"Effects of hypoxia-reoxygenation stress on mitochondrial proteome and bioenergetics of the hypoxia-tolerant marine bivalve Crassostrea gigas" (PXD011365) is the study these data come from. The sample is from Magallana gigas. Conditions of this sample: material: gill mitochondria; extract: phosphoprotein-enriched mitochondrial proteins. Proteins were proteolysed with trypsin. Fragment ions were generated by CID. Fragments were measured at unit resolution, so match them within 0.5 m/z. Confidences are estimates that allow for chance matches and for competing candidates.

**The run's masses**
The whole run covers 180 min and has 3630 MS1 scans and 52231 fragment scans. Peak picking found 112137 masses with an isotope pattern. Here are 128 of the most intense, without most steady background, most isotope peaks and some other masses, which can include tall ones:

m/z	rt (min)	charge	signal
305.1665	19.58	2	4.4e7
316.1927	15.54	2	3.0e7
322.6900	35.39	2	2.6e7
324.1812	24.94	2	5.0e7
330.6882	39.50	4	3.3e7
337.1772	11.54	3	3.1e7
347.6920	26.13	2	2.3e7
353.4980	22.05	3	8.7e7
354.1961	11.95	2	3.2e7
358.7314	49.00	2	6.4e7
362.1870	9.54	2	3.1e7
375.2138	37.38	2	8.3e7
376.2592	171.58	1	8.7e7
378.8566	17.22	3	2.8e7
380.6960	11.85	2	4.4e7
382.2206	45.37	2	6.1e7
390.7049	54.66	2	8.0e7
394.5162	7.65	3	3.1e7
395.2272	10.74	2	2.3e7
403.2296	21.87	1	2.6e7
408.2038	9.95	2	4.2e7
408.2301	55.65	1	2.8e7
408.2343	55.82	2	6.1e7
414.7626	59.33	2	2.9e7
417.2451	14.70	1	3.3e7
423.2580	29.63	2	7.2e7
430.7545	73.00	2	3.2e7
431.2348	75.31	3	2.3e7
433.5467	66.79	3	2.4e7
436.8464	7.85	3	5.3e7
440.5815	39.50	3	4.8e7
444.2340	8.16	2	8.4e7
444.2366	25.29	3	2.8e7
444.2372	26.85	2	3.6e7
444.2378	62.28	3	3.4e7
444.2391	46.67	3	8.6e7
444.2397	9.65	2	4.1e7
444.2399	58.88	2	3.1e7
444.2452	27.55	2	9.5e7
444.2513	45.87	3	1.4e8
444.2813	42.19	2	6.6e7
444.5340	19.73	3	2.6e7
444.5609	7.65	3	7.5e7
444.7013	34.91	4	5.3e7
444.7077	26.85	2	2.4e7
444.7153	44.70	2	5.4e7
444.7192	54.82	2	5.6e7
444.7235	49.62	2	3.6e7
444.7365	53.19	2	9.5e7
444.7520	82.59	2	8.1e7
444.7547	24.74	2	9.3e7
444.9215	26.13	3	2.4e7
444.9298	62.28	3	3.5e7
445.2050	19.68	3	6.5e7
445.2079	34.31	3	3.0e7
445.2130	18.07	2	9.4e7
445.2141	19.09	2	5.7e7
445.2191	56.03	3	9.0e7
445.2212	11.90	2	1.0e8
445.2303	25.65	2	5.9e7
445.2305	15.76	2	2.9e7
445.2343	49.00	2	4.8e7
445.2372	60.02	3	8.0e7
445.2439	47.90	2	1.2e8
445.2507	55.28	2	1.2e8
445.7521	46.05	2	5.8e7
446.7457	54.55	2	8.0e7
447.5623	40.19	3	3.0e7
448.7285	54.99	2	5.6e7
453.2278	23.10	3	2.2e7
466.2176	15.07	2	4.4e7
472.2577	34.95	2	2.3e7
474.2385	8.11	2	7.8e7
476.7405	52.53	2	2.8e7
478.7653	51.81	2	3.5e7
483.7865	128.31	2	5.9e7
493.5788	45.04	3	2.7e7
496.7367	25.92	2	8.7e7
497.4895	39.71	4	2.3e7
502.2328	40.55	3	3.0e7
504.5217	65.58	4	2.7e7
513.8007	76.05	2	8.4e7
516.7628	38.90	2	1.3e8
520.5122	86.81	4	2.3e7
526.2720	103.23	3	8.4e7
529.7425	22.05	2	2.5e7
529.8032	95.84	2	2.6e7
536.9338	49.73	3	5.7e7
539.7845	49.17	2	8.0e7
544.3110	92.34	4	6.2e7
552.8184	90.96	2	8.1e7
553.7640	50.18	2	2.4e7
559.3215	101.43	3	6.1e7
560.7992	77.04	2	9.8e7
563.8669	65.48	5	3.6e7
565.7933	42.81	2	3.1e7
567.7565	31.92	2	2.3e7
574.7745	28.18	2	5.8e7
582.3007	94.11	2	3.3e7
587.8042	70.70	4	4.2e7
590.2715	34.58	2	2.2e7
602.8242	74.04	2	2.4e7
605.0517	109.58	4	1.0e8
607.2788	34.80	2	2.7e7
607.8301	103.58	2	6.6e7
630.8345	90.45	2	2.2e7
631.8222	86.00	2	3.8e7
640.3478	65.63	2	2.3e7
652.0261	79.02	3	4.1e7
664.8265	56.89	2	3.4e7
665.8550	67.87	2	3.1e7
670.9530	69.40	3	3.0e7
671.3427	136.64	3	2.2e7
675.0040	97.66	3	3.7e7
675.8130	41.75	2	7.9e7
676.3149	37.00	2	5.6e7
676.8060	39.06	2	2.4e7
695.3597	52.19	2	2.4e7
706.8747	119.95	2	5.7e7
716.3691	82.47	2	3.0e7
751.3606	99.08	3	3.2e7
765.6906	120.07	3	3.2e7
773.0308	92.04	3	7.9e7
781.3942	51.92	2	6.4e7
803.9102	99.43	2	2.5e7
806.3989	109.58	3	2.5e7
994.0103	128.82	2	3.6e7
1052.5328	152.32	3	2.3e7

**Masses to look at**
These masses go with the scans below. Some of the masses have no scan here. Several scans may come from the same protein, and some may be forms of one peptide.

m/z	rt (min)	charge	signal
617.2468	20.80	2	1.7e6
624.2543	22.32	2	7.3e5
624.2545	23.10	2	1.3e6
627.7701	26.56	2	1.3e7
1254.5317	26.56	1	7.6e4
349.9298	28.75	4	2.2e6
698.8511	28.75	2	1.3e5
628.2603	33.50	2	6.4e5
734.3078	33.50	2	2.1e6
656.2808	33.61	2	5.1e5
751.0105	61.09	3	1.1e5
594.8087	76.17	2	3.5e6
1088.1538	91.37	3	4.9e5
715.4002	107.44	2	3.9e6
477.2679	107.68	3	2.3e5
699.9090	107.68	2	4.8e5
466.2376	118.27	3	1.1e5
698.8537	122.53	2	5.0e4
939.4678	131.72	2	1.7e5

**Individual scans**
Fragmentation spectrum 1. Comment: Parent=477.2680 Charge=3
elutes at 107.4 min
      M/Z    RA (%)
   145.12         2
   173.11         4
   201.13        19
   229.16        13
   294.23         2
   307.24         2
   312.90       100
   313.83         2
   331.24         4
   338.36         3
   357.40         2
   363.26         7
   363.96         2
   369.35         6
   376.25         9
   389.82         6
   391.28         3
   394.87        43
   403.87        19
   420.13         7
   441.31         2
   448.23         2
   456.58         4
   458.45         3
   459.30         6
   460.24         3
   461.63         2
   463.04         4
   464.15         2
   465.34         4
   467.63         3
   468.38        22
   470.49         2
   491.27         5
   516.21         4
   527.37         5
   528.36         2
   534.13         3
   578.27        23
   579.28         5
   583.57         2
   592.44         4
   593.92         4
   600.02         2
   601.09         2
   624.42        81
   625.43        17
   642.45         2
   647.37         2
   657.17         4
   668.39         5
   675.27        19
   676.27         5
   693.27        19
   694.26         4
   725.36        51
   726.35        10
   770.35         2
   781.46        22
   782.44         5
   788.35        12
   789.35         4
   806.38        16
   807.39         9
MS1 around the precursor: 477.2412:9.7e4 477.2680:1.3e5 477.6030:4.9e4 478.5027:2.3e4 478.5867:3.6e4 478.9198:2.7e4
Possible peptides:
* VFEETSLPGILPK, probability 99%
Protein: Sushi, von Willebrand factor type A, EGF and pentraxin domain-containing protein 1 (A0A8W8JQB4, Magallana gigas)
Annotation: 527.37 is y5 | 624.42 is y6 | 312.90 is y6++ | 369.35 is y7++ | 592.44 is y11++ | 376.25 is b3 | 693.27 is b6 | 806.38 is b7 | 593.92 is b11++ | 229.16 is b2-H2O | 675.27 is b6-H2O | 788.35 is b7-H2O | 394.87 is b7-H2O++ | 578.27 is a5 | 403.87 is b7++ or y8-H2O++ | 528.36 is y5 isotope | 625.43 is y6 isotope | 676.27 is b6-H2O isotope | 694.26 is b6 isotope | 789.35 is b7-H2O isotope | 807.39 is b7 isotope

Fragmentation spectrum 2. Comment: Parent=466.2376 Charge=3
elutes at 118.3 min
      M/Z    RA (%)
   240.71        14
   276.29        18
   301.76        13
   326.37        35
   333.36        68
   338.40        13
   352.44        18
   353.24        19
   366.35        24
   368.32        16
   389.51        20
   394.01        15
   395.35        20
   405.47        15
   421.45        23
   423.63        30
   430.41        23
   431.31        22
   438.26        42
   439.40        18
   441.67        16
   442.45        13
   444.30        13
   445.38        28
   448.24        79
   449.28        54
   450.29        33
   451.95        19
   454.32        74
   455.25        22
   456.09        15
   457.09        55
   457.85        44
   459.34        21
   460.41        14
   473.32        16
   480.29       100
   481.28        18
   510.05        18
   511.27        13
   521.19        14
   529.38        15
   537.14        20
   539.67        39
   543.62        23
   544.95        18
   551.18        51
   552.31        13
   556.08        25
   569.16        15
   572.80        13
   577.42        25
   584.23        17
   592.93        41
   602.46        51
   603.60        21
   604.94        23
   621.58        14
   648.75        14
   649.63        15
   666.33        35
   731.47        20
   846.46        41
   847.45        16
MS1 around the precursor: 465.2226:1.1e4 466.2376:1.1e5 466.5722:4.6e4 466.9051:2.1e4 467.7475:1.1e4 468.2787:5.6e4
Possible peptides:
* VLIFEEDAFDAK, probability 99%
Protein: Sushi, von Willebrand factor type A, EGF and pentraxin domain-containing protein 1 (A0A8W8JQB4, Magallana gigas)
Annotation: 333.36 is y3 | 480.29 is y4 | 551.18 is y5 | 666.33 is y6 | 592.93 is y10++ | 649.63 is y11++ | 326.37 is b3 | 473.32 is b4 | 602.46 is b5 | 731.47 is b6 | 366.35 is b6++ | 846.46 is b7 | 423.63 is b7++ | 459.34 is b8++ | 481.28 is y4 isotope | 552.31 is y5 isotope | 603.60 is b5 isotope | 847.45 is b7 isotope

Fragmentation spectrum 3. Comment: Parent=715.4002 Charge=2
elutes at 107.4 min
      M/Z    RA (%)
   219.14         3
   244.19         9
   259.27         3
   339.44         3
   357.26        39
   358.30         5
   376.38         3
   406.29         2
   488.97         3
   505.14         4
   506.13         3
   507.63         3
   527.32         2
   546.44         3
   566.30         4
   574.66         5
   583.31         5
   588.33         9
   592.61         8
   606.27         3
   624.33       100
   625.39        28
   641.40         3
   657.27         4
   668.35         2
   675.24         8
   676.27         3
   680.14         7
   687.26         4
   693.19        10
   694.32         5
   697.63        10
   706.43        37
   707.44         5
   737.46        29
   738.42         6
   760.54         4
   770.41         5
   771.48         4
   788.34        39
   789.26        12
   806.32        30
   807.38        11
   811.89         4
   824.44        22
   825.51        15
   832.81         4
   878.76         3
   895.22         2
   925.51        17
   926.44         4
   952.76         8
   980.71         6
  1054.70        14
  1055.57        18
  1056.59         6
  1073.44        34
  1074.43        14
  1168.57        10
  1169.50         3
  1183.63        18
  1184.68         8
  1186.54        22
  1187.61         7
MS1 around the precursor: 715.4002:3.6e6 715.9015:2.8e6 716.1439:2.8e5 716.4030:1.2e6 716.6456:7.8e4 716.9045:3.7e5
Same neutral mass as scan 1, at another charge and at about the same time. Recurring here: scan 1's b6, b7, y5 and y6.
Possible peptides:
* VFEETSLPGILPK, probability 99%
Protein: Sushi, von Willebrand factor type A, EGF and pentraxin domain-containing protein 1 (A0A8W8JQB4, Magallana gigas)
Annotation: 244.19 is y2 | 357.26 is y3 | 527.32 is y5 | 624.33 is y6 | 737.46 is y7 | 824.44 is y8 | 925.51 is y9 | 1054.70 is y10 | 1183.63 is y11 | 505.14 is b4 | 606.27 is b5 | 693.19 is b6 | 806.32 is b7 | 1073.44 is b10 | 1186.54 is b11 | 588.33 is b5-H2O | 675.24 is b6-H2O | 788.34 is b7-H2O | 1055.57 is b10-H2O | 1168.57 is b11-H2O | 219.14 is a2 | 706.43 is parent-H2O++ | 358.30 is y3 isotope | 625.39 is y6 isotope | 676.27 is b6-H2O isotope | 694.32 is b6 isotope | 738.42 is y7 isotope | 789.26 is b7-H2O isotope | 807.38 is b7 isotope | 926.44 is y9 isotope | 1056.59 is b10-H2O isotope | 1074.43 is b10 isotope | 1169.50 is b11-H2O isotope | 1184.68 is y11 isotope | 1187.61 is b11 isotope

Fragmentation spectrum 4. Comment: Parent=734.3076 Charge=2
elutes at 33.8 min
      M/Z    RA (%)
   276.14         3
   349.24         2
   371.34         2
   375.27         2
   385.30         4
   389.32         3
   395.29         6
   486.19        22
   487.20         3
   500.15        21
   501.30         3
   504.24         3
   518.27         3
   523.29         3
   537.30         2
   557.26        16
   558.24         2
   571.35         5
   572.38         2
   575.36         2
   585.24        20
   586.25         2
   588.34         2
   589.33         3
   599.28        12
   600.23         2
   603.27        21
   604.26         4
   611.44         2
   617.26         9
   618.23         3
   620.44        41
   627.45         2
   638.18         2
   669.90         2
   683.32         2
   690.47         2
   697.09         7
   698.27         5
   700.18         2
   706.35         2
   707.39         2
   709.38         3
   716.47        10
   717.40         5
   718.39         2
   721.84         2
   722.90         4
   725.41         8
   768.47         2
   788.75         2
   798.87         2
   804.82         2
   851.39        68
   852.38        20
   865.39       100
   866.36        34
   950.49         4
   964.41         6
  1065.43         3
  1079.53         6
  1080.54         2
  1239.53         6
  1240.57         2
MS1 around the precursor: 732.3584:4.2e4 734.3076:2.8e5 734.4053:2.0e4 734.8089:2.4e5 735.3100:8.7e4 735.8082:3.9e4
Possible peptides:
* EVC(cam)DVPAC(cam)STSDK, probability 99%
Protein: Sushi, von Willebrand factor type A, EGF and pentraxin domain-containing protein 1 (A0A8W8JQB4, Magallana gigas)
Annotation: 537.30 is y5 | 768.47 is y7 | 865.39 is y8 | 964.41 is y9 | 1079.53 is y10 | 1239.53 is y11 | 620.44 is y11++ | 504.24 is b4 | 603.27 is b5 | 700.18 is b6 | 486.19 is b4-H2O | 585.24 is b5-H2O | 575.36 is a5 | 725.41 is parent-H2O++ | 604.26 is b5 isotope | 866.36 is y8 isotope | 1080.54 is y10 isotope | 1240.57 is y11 isotope

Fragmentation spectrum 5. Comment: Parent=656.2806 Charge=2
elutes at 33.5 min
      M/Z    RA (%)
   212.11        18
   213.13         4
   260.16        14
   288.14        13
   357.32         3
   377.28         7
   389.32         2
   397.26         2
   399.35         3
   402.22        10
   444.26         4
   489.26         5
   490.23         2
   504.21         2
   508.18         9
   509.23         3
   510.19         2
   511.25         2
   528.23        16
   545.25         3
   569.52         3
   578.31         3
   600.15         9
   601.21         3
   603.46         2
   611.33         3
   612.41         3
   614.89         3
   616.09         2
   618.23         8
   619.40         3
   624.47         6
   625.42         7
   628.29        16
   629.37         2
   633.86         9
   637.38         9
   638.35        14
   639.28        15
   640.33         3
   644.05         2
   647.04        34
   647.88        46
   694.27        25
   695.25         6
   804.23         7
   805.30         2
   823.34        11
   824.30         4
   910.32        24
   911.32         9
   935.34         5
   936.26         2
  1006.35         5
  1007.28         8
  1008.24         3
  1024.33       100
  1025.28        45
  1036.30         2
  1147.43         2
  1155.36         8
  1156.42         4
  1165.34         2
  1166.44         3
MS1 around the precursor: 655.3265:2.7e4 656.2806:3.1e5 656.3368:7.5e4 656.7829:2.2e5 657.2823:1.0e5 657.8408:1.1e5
Possible peptides:
* (cam)-VMNSEGEMTEK, probability 80%
* something else, probability 20%
Protein: 2-oxoisovalerate dehydrogenase subunit alpha (CGI_10024793, K1S4J4, Magallana gigas), if the peptide is right
Annotation: 377.28 is y3 | 508.18 is y4 | 637.38 is y5 | 694.27 is y6 | 823.34 is y7 | 910.32 is y8 | 1024.33 is y9 | 1155.36 is y10 | 578.31 is y10++ | 288.14 is b2 | 402.22 is b3 | 489.26 is b4 | 618.23 is b5 | 804.23 is b7 | 935.34 is b8 | 1036.30 is b9 | 1165.34 is b10 | 1006.35 is y9-H2O | 1007.28 is y9-NH3 | 600.15 is b5-H2O | 1147.43 is b10-H2O | 260.16 is a2 | 647.04 is parent-H2O++ | 509.23 is y4 isotope | 619.40 is b5 isotope | 695.25 is y6 isotope | 824.30 is y7 isotope | 911.32 is y8 isotope | 936.26 is b8 isotope | 1008.24 is y9-NH3 isotope | 1025.28 is y9 isotope | 1156.42 is y10 isotope

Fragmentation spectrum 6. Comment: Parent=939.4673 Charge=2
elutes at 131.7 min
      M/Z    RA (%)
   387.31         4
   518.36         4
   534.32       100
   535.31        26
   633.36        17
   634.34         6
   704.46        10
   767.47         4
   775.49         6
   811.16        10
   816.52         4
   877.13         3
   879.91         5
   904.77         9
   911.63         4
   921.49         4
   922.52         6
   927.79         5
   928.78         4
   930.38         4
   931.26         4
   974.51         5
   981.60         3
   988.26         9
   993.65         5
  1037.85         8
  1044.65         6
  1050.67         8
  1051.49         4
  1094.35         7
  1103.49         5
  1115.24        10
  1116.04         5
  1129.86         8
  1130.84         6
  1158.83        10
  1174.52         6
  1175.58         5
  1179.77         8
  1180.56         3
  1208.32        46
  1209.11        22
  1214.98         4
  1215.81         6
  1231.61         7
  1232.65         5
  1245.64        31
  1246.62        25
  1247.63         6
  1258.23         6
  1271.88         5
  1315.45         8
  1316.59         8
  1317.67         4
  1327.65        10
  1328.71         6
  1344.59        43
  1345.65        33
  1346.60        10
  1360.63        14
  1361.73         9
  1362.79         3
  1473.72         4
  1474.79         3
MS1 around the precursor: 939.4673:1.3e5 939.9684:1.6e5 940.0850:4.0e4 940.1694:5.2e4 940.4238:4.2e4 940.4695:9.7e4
Possible peptides:
* (cam)-LSFLDPDEEAGIPVYR, probability 75%
* something else, probability 25%
Protein: 2-oxoisovalerate dehydrogenase subunit alpha (CGI_10024793, K1S4J4, Magallana gigas), if the peptide is right
Annotation: 534.32 is y4 | 704.46 is y6 | 775.49 is y7 | 1245.64 is y11 | 1360.63 is y12 | 1473.72 is y13 | 811.16 is y14++ | 518.36 is b4 | 633.36 is b5 | 974.51 is b8 | 1103.49 is b9 | 1174.52 is b10 | 1231.61 is b11 | 1344.59 is b12 | 387.31 is b3-H2O | 1327.65 is b12-NH3 | 535.31 is y4 isotope | 634.34 is b5 isotope | 1175.58 is b10 isotope | 1232.65 is b11 isotope | 1246.62 is y11 isotope | 1328.71 is b12-NH3 isotope | 1345.65 is b12 isotope | 1361.73 is y12 isotope | 1474.79 is y13 isotope

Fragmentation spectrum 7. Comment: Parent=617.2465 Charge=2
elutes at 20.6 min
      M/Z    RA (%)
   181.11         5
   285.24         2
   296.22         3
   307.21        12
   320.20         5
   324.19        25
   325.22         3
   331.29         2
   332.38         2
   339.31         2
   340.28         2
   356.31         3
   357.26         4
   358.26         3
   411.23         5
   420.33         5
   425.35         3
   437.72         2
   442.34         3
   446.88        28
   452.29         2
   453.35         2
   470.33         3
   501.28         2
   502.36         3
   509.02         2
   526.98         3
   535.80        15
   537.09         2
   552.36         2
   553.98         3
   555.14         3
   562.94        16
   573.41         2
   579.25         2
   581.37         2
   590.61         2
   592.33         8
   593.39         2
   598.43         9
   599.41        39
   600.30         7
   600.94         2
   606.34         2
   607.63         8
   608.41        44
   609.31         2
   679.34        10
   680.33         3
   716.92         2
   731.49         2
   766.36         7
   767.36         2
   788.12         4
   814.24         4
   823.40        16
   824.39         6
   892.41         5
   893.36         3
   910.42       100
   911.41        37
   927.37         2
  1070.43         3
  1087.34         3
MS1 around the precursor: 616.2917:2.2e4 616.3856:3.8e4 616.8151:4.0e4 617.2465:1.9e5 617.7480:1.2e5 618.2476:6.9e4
Possible peptides:
* YC(cam)SGSSGDIC(cam)K, probability 99%
Protein: Sushi, von Willebrand factor type A, EGF and pentraxin domain-containing protein 1 (A0A8W8JQB4, Magallana gigas)
Annotation: 307.21 is y2 | 420.33 is y3 | 592.33 is y5 | 679.34 is y6 | 766.36 is y7 | 823.40 is y8 | 910.42 is y9 | 1070.43 is y10 | 535.80 is y10++ | 324.19 is b2 | 411.23 is b3 | 814.24 is b8 | 927.37 is b9 | 1087.34 is b10 | 892.41 is y9-H2O | 446.88 is y9-H2O++ | 296.22 is a2 | 608.41 is parent-H2O++ | 593.39 is y5 isotope | 680.33 is y6 isotope | 767.36 is y7 isotope | 824.39 is y8 isotope | 911.41 is y9 isotope

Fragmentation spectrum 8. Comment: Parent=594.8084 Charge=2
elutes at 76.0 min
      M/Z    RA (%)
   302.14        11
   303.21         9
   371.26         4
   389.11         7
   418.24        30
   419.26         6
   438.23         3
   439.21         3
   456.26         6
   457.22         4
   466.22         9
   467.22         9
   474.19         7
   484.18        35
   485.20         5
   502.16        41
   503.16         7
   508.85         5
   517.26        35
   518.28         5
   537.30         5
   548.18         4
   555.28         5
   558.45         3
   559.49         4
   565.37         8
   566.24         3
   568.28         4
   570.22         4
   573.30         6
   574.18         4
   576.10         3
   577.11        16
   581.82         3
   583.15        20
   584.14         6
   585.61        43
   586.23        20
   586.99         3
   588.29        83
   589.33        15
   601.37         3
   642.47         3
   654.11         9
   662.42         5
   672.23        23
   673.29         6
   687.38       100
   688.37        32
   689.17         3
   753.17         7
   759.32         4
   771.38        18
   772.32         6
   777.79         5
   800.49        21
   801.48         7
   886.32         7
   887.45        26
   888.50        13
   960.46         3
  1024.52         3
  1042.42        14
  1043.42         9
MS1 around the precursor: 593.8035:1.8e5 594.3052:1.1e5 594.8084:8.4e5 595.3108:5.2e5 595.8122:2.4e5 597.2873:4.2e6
Possible peptides:
* N(deam)GESLVAVDGVK, probability 99%
Protein: Sushi, von Willebrand factor type A, EGF and pentraxin domain-containing protein 1 (A0A8W8JQB4, Magallana gigas)
Annotation: 303.21 is y3 | 418.24 is y4 | 517.26 is y5 | 588.29 is y6 | 687.38 is y7 | 800.49 is y8 | 887.45 is y9 | 508.85 is y10++ | 537.30 is y11++ | 302.14 is b3 | 389.11 is b4 | 502.16 is b5 | 601.37 is b6 | 672.23 is b7 | 771.38 is b8 | 886.32 is b9 | 1042.42 is b11 | 570.22 is y6-H2O | 484.18 is b5-H2O | 583.15 is b6-H2O | 1024.52 is b11-H2O | 474.19 is a5 | 573.30 is a6 | 585.61 is parent-H2O++ | 419.26 is y4 isotope | 503.16 is b5 isotope | 518.28 is y5 isotope | 589.33 is y6 isotope | 673.29 is b7 isotope | 688.37 is y7 isotope | 772.32 is b8 isotope | 801.48 is y8 isotope | 888.50 is y9 isotope | 1043.42 is b11 isotope

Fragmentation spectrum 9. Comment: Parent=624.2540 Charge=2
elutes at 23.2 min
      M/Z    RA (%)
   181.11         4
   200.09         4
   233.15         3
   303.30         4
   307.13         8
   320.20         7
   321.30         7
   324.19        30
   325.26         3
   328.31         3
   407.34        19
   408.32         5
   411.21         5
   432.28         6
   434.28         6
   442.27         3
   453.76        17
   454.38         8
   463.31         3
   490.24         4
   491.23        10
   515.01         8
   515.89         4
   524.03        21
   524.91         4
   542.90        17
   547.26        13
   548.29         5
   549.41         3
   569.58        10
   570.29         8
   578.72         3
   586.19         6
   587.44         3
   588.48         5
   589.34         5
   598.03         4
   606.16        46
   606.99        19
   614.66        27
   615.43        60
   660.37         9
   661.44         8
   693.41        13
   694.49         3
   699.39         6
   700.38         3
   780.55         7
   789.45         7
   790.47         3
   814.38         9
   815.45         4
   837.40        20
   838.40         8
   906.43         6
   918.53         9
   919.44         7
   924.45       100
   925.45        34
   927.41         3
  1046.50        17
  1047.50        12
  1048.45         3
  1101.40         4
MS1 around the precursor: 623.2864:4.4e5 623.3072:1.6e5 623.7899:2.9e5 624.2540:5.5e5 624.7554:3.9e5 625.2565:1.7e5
Relative to scan 7, this peptide measures about 14.02 Da heavier. The peaks in common include that scan's b2, b3, b8 and b9. Shifted by that mass: that scan's b10 to 1101.40, y2 to 321.30, y3 to 434.28, y5 to 606.16, y6 to 693.41.
Possible peptides:
* YC(cam)SGSSGDIC(pam)K, probability 90%
Protein: Sushi, von Willebrand factor type A, EGF and pentraxin domain-containing protein 1 (A0A8W8JQB4, Magallana gigas)
Annotation: 321.30 is y2 | 434.28 is y3 | 606.16 is y5 | 693.41 is y6 | 780.55 is y7 | 837.40 is y8 | 924.45 is y9 | 542.90 is y10++ | 324.19 is b2 | 411.21 is b3 | 699.39 is b7 | 814.38 is b8 | 927.41 is b9 | 1101.40 is b10 | 303.30 is y2-H2O | 589.34 is y5-NH3 | 906.43 is y9-H2O | 453.76 is y9-H2O++ | 615.43 is parent-H2O++ | 606.99 is y5 isotope | 694.49 is y6 isotope | 700.38 is b7 isotope | 815.45 is b8 isotope | 838.40 is y8 isotope | 925.45 is y9 isotope

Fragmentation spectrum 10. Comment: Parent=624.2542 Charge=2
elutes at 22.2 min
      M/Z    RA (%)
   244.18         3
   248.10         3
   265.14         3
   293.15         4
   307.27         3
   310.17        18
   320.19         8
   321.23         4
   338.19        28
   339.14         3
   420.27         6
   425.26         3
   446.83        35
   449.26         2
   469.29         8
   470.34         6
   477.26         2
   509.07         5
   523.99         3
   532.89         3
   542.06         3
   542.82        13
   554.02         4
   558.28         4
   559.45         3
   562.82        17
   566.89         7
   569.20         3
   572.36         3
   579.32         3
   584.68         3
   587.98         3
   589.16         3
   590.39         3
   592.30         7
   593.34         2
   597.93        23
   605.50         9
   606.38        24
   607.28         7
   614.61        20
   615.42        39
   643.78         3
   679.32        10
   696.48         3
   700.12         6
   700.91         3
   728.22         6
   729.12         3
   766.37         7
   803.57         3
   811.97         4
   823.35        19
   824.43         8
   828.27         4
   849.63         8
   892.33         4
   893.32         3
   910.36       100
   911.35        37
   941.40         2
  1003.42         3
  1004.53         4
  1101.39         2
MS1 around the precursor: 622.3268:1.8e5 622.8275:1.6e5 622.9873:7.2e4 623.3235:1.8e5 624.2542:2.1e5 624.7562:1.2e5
Against scan 7, the neutral mass is about 14.02 Da heavier. Recurring here: scan 7's y2, y3, y5, y6, y7, y8 and y9. Shifted by that mass: that scan's b2 to 338.19, b3 to 425.26, b8 to 828.27, b9 to 941.40, b10 to 1101.39.
Possible peptides:
* YC(pam)SGSSGDIC(cam)K, probability 90%
Protein: Sushi, von Willebrand factor type A, EGF and pentraxin domain-containing protein 1 (A0A8W8JQB4, Magallana gigas)
Annotation: 307.27 is y2 | 420.27 is y3 | 592.30 is y5 | 679.32 is y6 | 766.37 is y7 | 823.35 is y8 | 910.36 is y9 | 542.82 is y10++ | 338.19 is b2 | 425.26 is b3 | 569.20 is b5 | 828.27 is b8 | 941.40 is b9 | 1101.39 is b10 | 892.33 is y9-H2O | 446.83 is y9-H2O++ | 320.19 is b2-H2O | 310.17 is a2 | 615.42 is parent-H2O++ | 593.34 is y5 isotope | 824.43 is y8 isotope | 911.35 is y9 isotope

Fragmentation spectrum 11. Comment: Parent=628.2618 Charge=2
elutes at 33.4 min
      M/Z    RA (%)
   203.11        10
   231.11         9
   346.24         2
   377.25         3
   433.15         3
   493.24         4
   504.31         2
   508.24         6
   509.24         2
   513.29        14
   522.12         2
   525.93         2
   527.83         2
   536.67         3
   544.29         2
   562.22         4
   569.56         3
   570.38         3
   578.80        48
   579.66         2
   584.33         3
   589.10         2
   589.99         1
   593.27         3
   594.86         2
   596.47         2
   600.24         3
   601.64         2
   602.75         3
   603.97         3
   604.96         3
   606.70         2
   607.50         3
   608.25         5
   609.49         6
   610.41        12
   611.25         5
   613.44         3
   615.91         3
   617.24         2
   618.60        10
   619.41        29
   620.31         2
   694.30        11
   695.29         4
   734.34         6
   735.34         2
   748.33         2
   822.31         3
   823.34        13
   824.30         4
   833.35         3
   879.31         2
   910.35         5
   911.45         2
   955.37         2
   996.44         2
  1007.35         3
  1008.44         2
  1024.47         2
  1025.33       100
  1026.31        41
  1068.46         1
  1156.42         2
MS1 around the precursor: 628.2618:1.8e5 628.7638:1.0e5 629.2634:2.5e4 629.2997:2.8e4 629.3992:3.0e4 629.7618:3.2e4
Possible peptides:
* VMN(deam)SEGEMTEK, probability 99%
Protein: 2-oxoisovalerate dehydrogenase subunit alpha (CGI_10024793, K1S4J4, Magallana gigas)
Annotation: 377.25 is y3 | 508.24 is y4 | 694.30 is y6 | 823.34 is y7 | 910.35 is y8 | 1025.33 is y9 | 513.29 is y9++ | 578.80 is y10++ | 231.11 is b2 | 433.15 is b4 | 562.22 is b5 | 879.31 is b8 | 1007.35 is y9-H2O | 203.11 is a2 | 619.41 is parent-H2O++ | 509.24 is y4 isotope | 695.29 is y6 isotope | 824.30 is y7 isotope | 911.45 is y8 isotope | 1026.31 is y9 isotope

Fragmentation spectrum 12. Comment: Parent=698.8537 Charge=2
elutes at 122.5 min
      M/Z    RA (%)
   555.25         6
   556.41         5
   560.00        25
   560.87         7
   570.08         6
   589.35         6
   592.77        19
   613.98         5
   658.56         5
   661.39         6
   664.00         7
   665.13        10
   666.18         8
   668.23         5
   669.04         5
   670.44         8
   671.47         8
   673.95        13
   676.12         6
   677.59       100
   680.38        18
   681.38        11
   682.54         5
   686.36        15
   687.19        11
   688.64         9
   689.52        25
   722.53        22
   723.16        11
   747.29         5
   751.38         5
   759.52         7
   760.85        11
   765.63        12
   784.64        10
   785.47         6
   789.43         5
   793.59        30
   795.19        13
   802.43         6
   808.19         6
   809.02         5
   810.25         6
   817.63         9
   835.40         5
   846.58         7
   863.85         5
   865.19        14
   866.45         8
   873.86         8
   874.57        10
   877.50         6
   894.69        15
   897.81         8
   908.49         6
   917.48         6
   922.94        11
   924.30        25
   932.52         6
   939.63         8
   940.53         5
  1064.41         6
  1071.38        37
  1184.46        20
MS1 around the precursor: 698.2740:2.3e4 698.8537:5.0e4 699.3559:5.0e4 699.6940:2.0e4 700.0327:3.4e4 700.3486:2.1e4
Possible peptides:
* VLIFEEDAFDAK, probability 99%
Protein: Sushi, von Willebrand factor type A, EGF and pentraxin domain-containing protein 1 (A0A8W8JQB4, Magallana gigas)
Annotation: 795.19 is y7 | 924.30 is y8 | 1071.38 is y9 | 1184.46 is y10 | 592.77 is y10++ | 917.48 is b8 | 1064.41 is b9

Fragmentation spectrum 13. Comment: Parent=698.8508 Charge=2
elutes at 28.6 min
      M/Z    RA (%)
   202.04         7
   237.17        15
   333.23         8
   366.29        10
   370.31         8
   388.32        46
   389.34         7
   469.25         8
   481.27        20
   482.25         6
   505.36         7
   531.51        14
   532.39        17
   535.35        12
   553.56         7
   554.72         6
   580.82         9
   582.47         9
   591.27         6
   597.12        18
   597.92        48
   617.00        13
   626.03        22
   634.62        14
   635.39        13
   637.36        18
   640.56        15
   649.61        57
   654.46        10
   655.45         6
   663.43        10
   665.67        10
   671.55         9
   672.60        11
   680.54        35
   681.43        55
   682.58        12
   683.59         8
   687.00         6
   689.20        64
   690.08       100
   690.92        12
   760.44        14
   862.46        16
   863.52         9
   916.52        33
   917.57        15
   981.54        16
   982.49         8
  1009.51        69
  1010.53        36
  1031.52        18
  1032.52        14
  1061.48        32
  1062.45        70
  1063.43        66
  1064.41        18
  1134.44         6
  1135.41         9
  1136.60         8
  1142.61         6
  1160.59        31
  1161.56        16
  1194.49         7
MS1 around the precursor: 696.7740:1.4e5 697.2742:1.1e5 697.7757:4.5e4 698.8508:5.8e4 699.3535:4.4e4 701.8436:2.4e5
Possible peptides:
* VHEDRPQFPGSK, probability 99%
Protein: 2-oxoisovalerate dehydrogenase subunit alpha (CGI_10024793, K1S4J4, Magallana gigas)
Annotation: 388.32 is y4 | 535.35 is y5 | 663.43 is y6 | 760.44 is y7 | 916.52 is y8 | 1031.52 is y9 | 1160.59 is y10 | 580.82 is y10++ | 649.61 is y11++ | 237.17 is b2 | 366.29 is b3 | 481.27 is b4 | 637.36 is b5 | 862.46 is b7 | 1009.51 is b8 | 505.36 is b8++ | 582.47 is b10++ | 626.03 is b11++ | 370.31 is y4-H2O | 1142.61 is y10-H2O | 981.54 is a8 | 690.08 is parent-H2O++ | 389.34 is y4 isotope | 482.25 is b4 isotope | 863.52 is b7 isotope | 917.57 is y8 isotope | 1010.53 is b8 isotope | 1032.52 is y9 isotope | 1161.56 is y10 isotope

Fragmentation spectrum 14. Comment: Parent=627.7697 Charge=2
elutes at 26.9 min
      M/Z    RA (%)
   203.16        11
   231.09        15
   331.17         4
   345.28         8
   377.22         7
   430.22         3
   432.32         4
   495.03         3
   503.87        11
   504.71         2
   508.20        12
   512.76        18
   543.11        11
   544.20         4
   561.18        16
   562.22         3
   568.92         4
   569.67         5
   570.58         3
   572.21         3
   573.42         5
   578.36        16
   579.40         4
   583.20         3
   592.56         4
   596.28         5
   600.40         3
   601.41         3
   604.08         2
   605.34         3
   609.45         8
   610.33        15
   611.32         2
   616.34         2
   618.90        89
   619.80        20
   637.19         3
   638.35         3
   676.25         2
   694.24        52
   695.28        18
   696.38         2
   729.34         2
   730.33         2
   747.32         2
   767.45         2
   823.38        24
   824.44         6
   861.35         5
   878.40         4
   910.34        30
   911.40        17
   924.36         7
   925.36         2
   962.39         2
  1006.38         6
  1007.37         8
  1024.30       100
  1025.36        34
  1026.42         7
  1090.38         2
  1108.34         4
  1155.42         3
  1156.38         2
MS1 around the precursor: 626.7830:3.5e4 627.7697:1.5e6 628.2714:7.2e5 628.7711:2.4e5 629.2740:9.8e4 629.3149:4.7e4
Against scan 11, the neutral mass is about 0.98 Da lighter. Recurring here: that scan's b2, y3, y4, y6, y7, y8 and y10++.
Possible peptides:
* VMNSEGEMTEK, probability 99%
Protein: 2-oxoisovalerate dehydrogenase subunit alpha (CGI_10024793, K1S4J4, Magallana gigas)
Annotation: 377.22 is y3 | 508.20 is y4 | 637.19 is y5 | 694.24 is y6 | 823.38 is y7 | 910.34 is y8 | 1024.30 is y9 | 512.76 is y9++ | 1155.42 is y10 | 578.36 is y10++ | 231.09 is b2 | 561.18 is b5 | 747.32 is b7 | 878.40 is b8 | 1108.34 is b10 | 676.25 is y6-H2O | 1006.38 is y9-H2O | 1007.37 is y9-NH3 | 503.87 is y9-H2O++ | 543.11 is b5-H2O | 729.34 is b7-H2O | 730.33 is b7-NH3 | 861.35 is b8-NH3 | 962.39 is b9-NH3 | 1090.38 is b10-H2O | 203.16 is a2 | 618.90 is parent-H2O++ | 562.22 is b5 isotope | 695.28 is y6 isotope | 824.44 is y7 isotope | 911.40 is y8 isotope | 1025.36 is y9 isotope | 1156.38 is y10 isotope

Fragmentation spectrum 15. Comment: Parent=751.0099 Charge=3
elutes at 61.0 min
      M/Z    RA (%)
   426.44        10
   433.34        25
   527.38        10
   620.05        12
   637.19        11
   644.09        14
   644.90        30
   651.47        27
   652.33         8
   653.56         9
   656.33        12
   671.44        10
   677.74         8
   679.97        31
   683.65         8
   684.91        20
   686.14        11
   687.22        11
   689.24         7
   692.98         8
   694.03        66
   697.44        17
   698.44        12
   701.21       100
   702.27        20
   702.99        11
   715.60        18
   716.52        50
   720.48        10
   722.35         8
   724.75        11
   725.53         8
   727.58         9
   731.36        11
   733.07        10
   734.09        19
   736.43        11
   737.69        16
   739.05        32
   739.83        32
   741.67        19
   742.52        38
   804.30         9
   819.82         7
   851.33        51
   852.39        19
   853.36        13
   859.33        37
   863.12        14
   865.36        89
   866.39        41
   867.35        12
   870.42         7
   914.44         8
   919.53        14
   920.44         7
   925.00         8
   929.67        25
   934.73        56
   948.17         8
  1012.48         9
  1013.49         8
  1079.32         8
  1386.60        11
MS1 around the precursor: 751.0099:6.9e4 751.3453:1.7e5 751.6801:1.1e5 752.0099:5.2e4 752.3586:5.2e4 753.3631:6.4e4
Possible peptides: no reliable match

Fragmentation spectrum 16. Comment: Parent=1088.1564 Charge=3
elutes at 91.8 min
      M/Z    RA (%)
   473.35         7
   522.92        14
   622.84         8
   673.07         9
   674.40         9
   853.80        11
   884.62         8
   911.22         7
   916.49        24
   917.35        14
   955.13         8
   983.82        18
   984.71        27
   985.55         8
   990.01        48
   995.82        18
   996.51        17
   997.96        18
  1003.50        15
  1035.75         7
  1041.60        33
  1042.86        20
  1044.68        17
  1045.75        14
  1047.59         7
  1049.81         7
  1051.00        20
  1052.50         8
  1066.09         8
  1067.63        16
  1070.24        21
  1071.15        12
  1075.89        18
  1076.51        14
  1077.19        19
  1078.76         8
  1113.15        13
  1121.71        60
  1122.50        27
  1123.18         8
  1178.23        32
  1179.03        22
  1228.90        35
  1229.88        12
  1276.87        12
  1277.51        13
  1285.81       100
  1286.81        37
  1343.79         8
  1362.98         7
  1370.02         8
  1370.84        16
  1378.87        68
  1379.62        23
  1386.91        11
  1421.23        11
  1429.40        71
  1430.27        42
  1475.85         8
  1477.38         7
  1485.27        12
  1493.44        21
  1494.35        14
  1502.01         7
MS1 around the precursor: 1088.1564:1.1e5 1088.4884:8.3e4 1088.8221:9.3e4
Possible peptides:
* IYQTWNTLC(cam)SSSDC(cam)SDVSIKPSC(cam)GPGSKQ, probability 99%
Protein: Sushi, von Willebrand factor type A, EGF and pentraxin domain-containing protein 1 (A0A8W8JQB4, Magallana gigas)
Annotation: 673.07 is y13++ | 853.80 is y16++ | 911.22 is y17++ | 955.13 is y18++ | 1121.71 is y21++ | 1178.23 is y22++ | 1228.90 is y23++ | 1285.81 is y24++ | 1378.87 is y25++ | 1429.40 is y26++ | 1113.15 is y21-H2O++ | 674.40 is b5-H2O | 1003.50 is b8-NH3

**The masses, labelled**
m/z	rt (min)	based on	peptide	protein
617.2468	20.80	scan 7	YC(cam)SGSSGDIC(cam)K	Sushi, von Willebrand factor type A, EGF and pentraxin domain-containing protein 1 (A0A8W8JQB4)
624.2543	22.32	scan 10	YC(pam)SGSSGDIC(cam)K	Sushi, von Willebrand factor type A, EGF and pentraxin domain-containing protein 1 (A0A8W8JQB4)
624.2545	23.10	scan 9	YC(cam)SGSSGDIC(pam)K	Sushi, von Willebrand factor type A, EGF and pentraxin domain-containing protein 1 (A0A8W8JQB4)
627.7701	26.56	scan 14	VMNSEGEMTEK	2-oxoisovalerate dehydrogenase subunit alpha (K1S4J4)
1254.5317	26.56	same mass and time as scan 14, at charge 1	VMNSEGEMTEK	2-oxoisovalerate dehydrogenase subunit alpha (K1S4J4)
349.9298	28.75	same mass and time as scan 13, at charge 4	VHEDRPQFPGSK	2-oxoisovalerate dehydrogenase subunit alpha (K1S4J4)
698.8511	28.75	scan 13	VHEDRPQFPGSK	2-oxoisovalerate dehydrogenase subunit alpha (K1S4J4)
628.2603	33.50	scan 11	VMN(deam)SEGEMTEK	2-oxoisovalerate dehydrogenase subunit alpha (K1S4J4)
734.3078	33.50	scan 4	EVC(cam)DVPAC(cam)STSDK	Sushi, von Willebrand factor type A, EGF and pentraxin domain-containing protein 1 (A0A8W8JQB4)
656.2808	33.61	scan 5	(cam)-VMNSEGEMTEK (uncertain)	2-oxoisovalerate dehydrogenase subunit alpha (K1S4J4), if the peptide is right
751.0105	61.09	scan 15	no label	-
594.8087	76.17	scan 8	N(deam)GESLVAVDGVK	Sushi, von Willebrand factor type A, EGF and pentraxin domain-containing protein 1 (A0A8W8JQB4)
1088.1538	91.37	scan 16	IYQTWNTLC(cam)SSSDC(cam)SDVSIKPSC(cam)GPGSKQ	Sushi, von Willebrand factor type A, EGF and pentraxin domain-containing protein 1 (A0A8W8JQB4)
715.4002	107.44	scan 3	VFEETSLPGILPK	Sushi, von Willebrand factor type A, EGF and pentraxin domain-containing protein 1 (A0A8W8JQB4)
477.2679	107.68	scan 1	VFEETSLPGILPK	Sushi, von Willebrand factor type A, EGF and pentraxin domain-containing protein 1 (A0A8W8JQB4)
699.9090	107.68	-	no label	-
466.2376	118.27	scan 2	VLIFEEDAFDAK	Sushi, von Willebrand factor type A, EGF and pentraxin domain-containing protein 1 (A0A8W8JQB4)
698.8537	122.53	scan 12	VLIFEEDAFDAK	Sushi, von Willebrand factor type A, EGF and pentraxin domain-containing protein 1 (A0A8W8JQB4)
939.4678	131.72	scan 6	(cam)-LSFLDPDEEAGIPVYR (uncertain)	2-oxoisovalerate dehydrogenase subunit alpha (K1S4J4), if the peptide is right

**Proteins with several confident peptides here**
- Scans 1, 2, 3, 4, 7, 8, 9, 10, 12 and 16: 6 peptides of Sushi, von Willebrand factor type A, EGF and pentraxin domain-containing protein 1 (A0A8W8JQB4, Magallana gigas). These scans cover residues 2390-2414, 2483-2495, 2588-2598, 2679-2707 and 2739-2750 of its 3097 residues.
- Scans 11, 13 and 14: 2 peptides of 2-oxoisovalerate dehydrogenase subunit alpha (CGI_10024793, K1S4J4, Magallana gigas). These scans cover residues 34-45 and 68-78 of its 435 residues. Scans 5 and 6 may belong here too.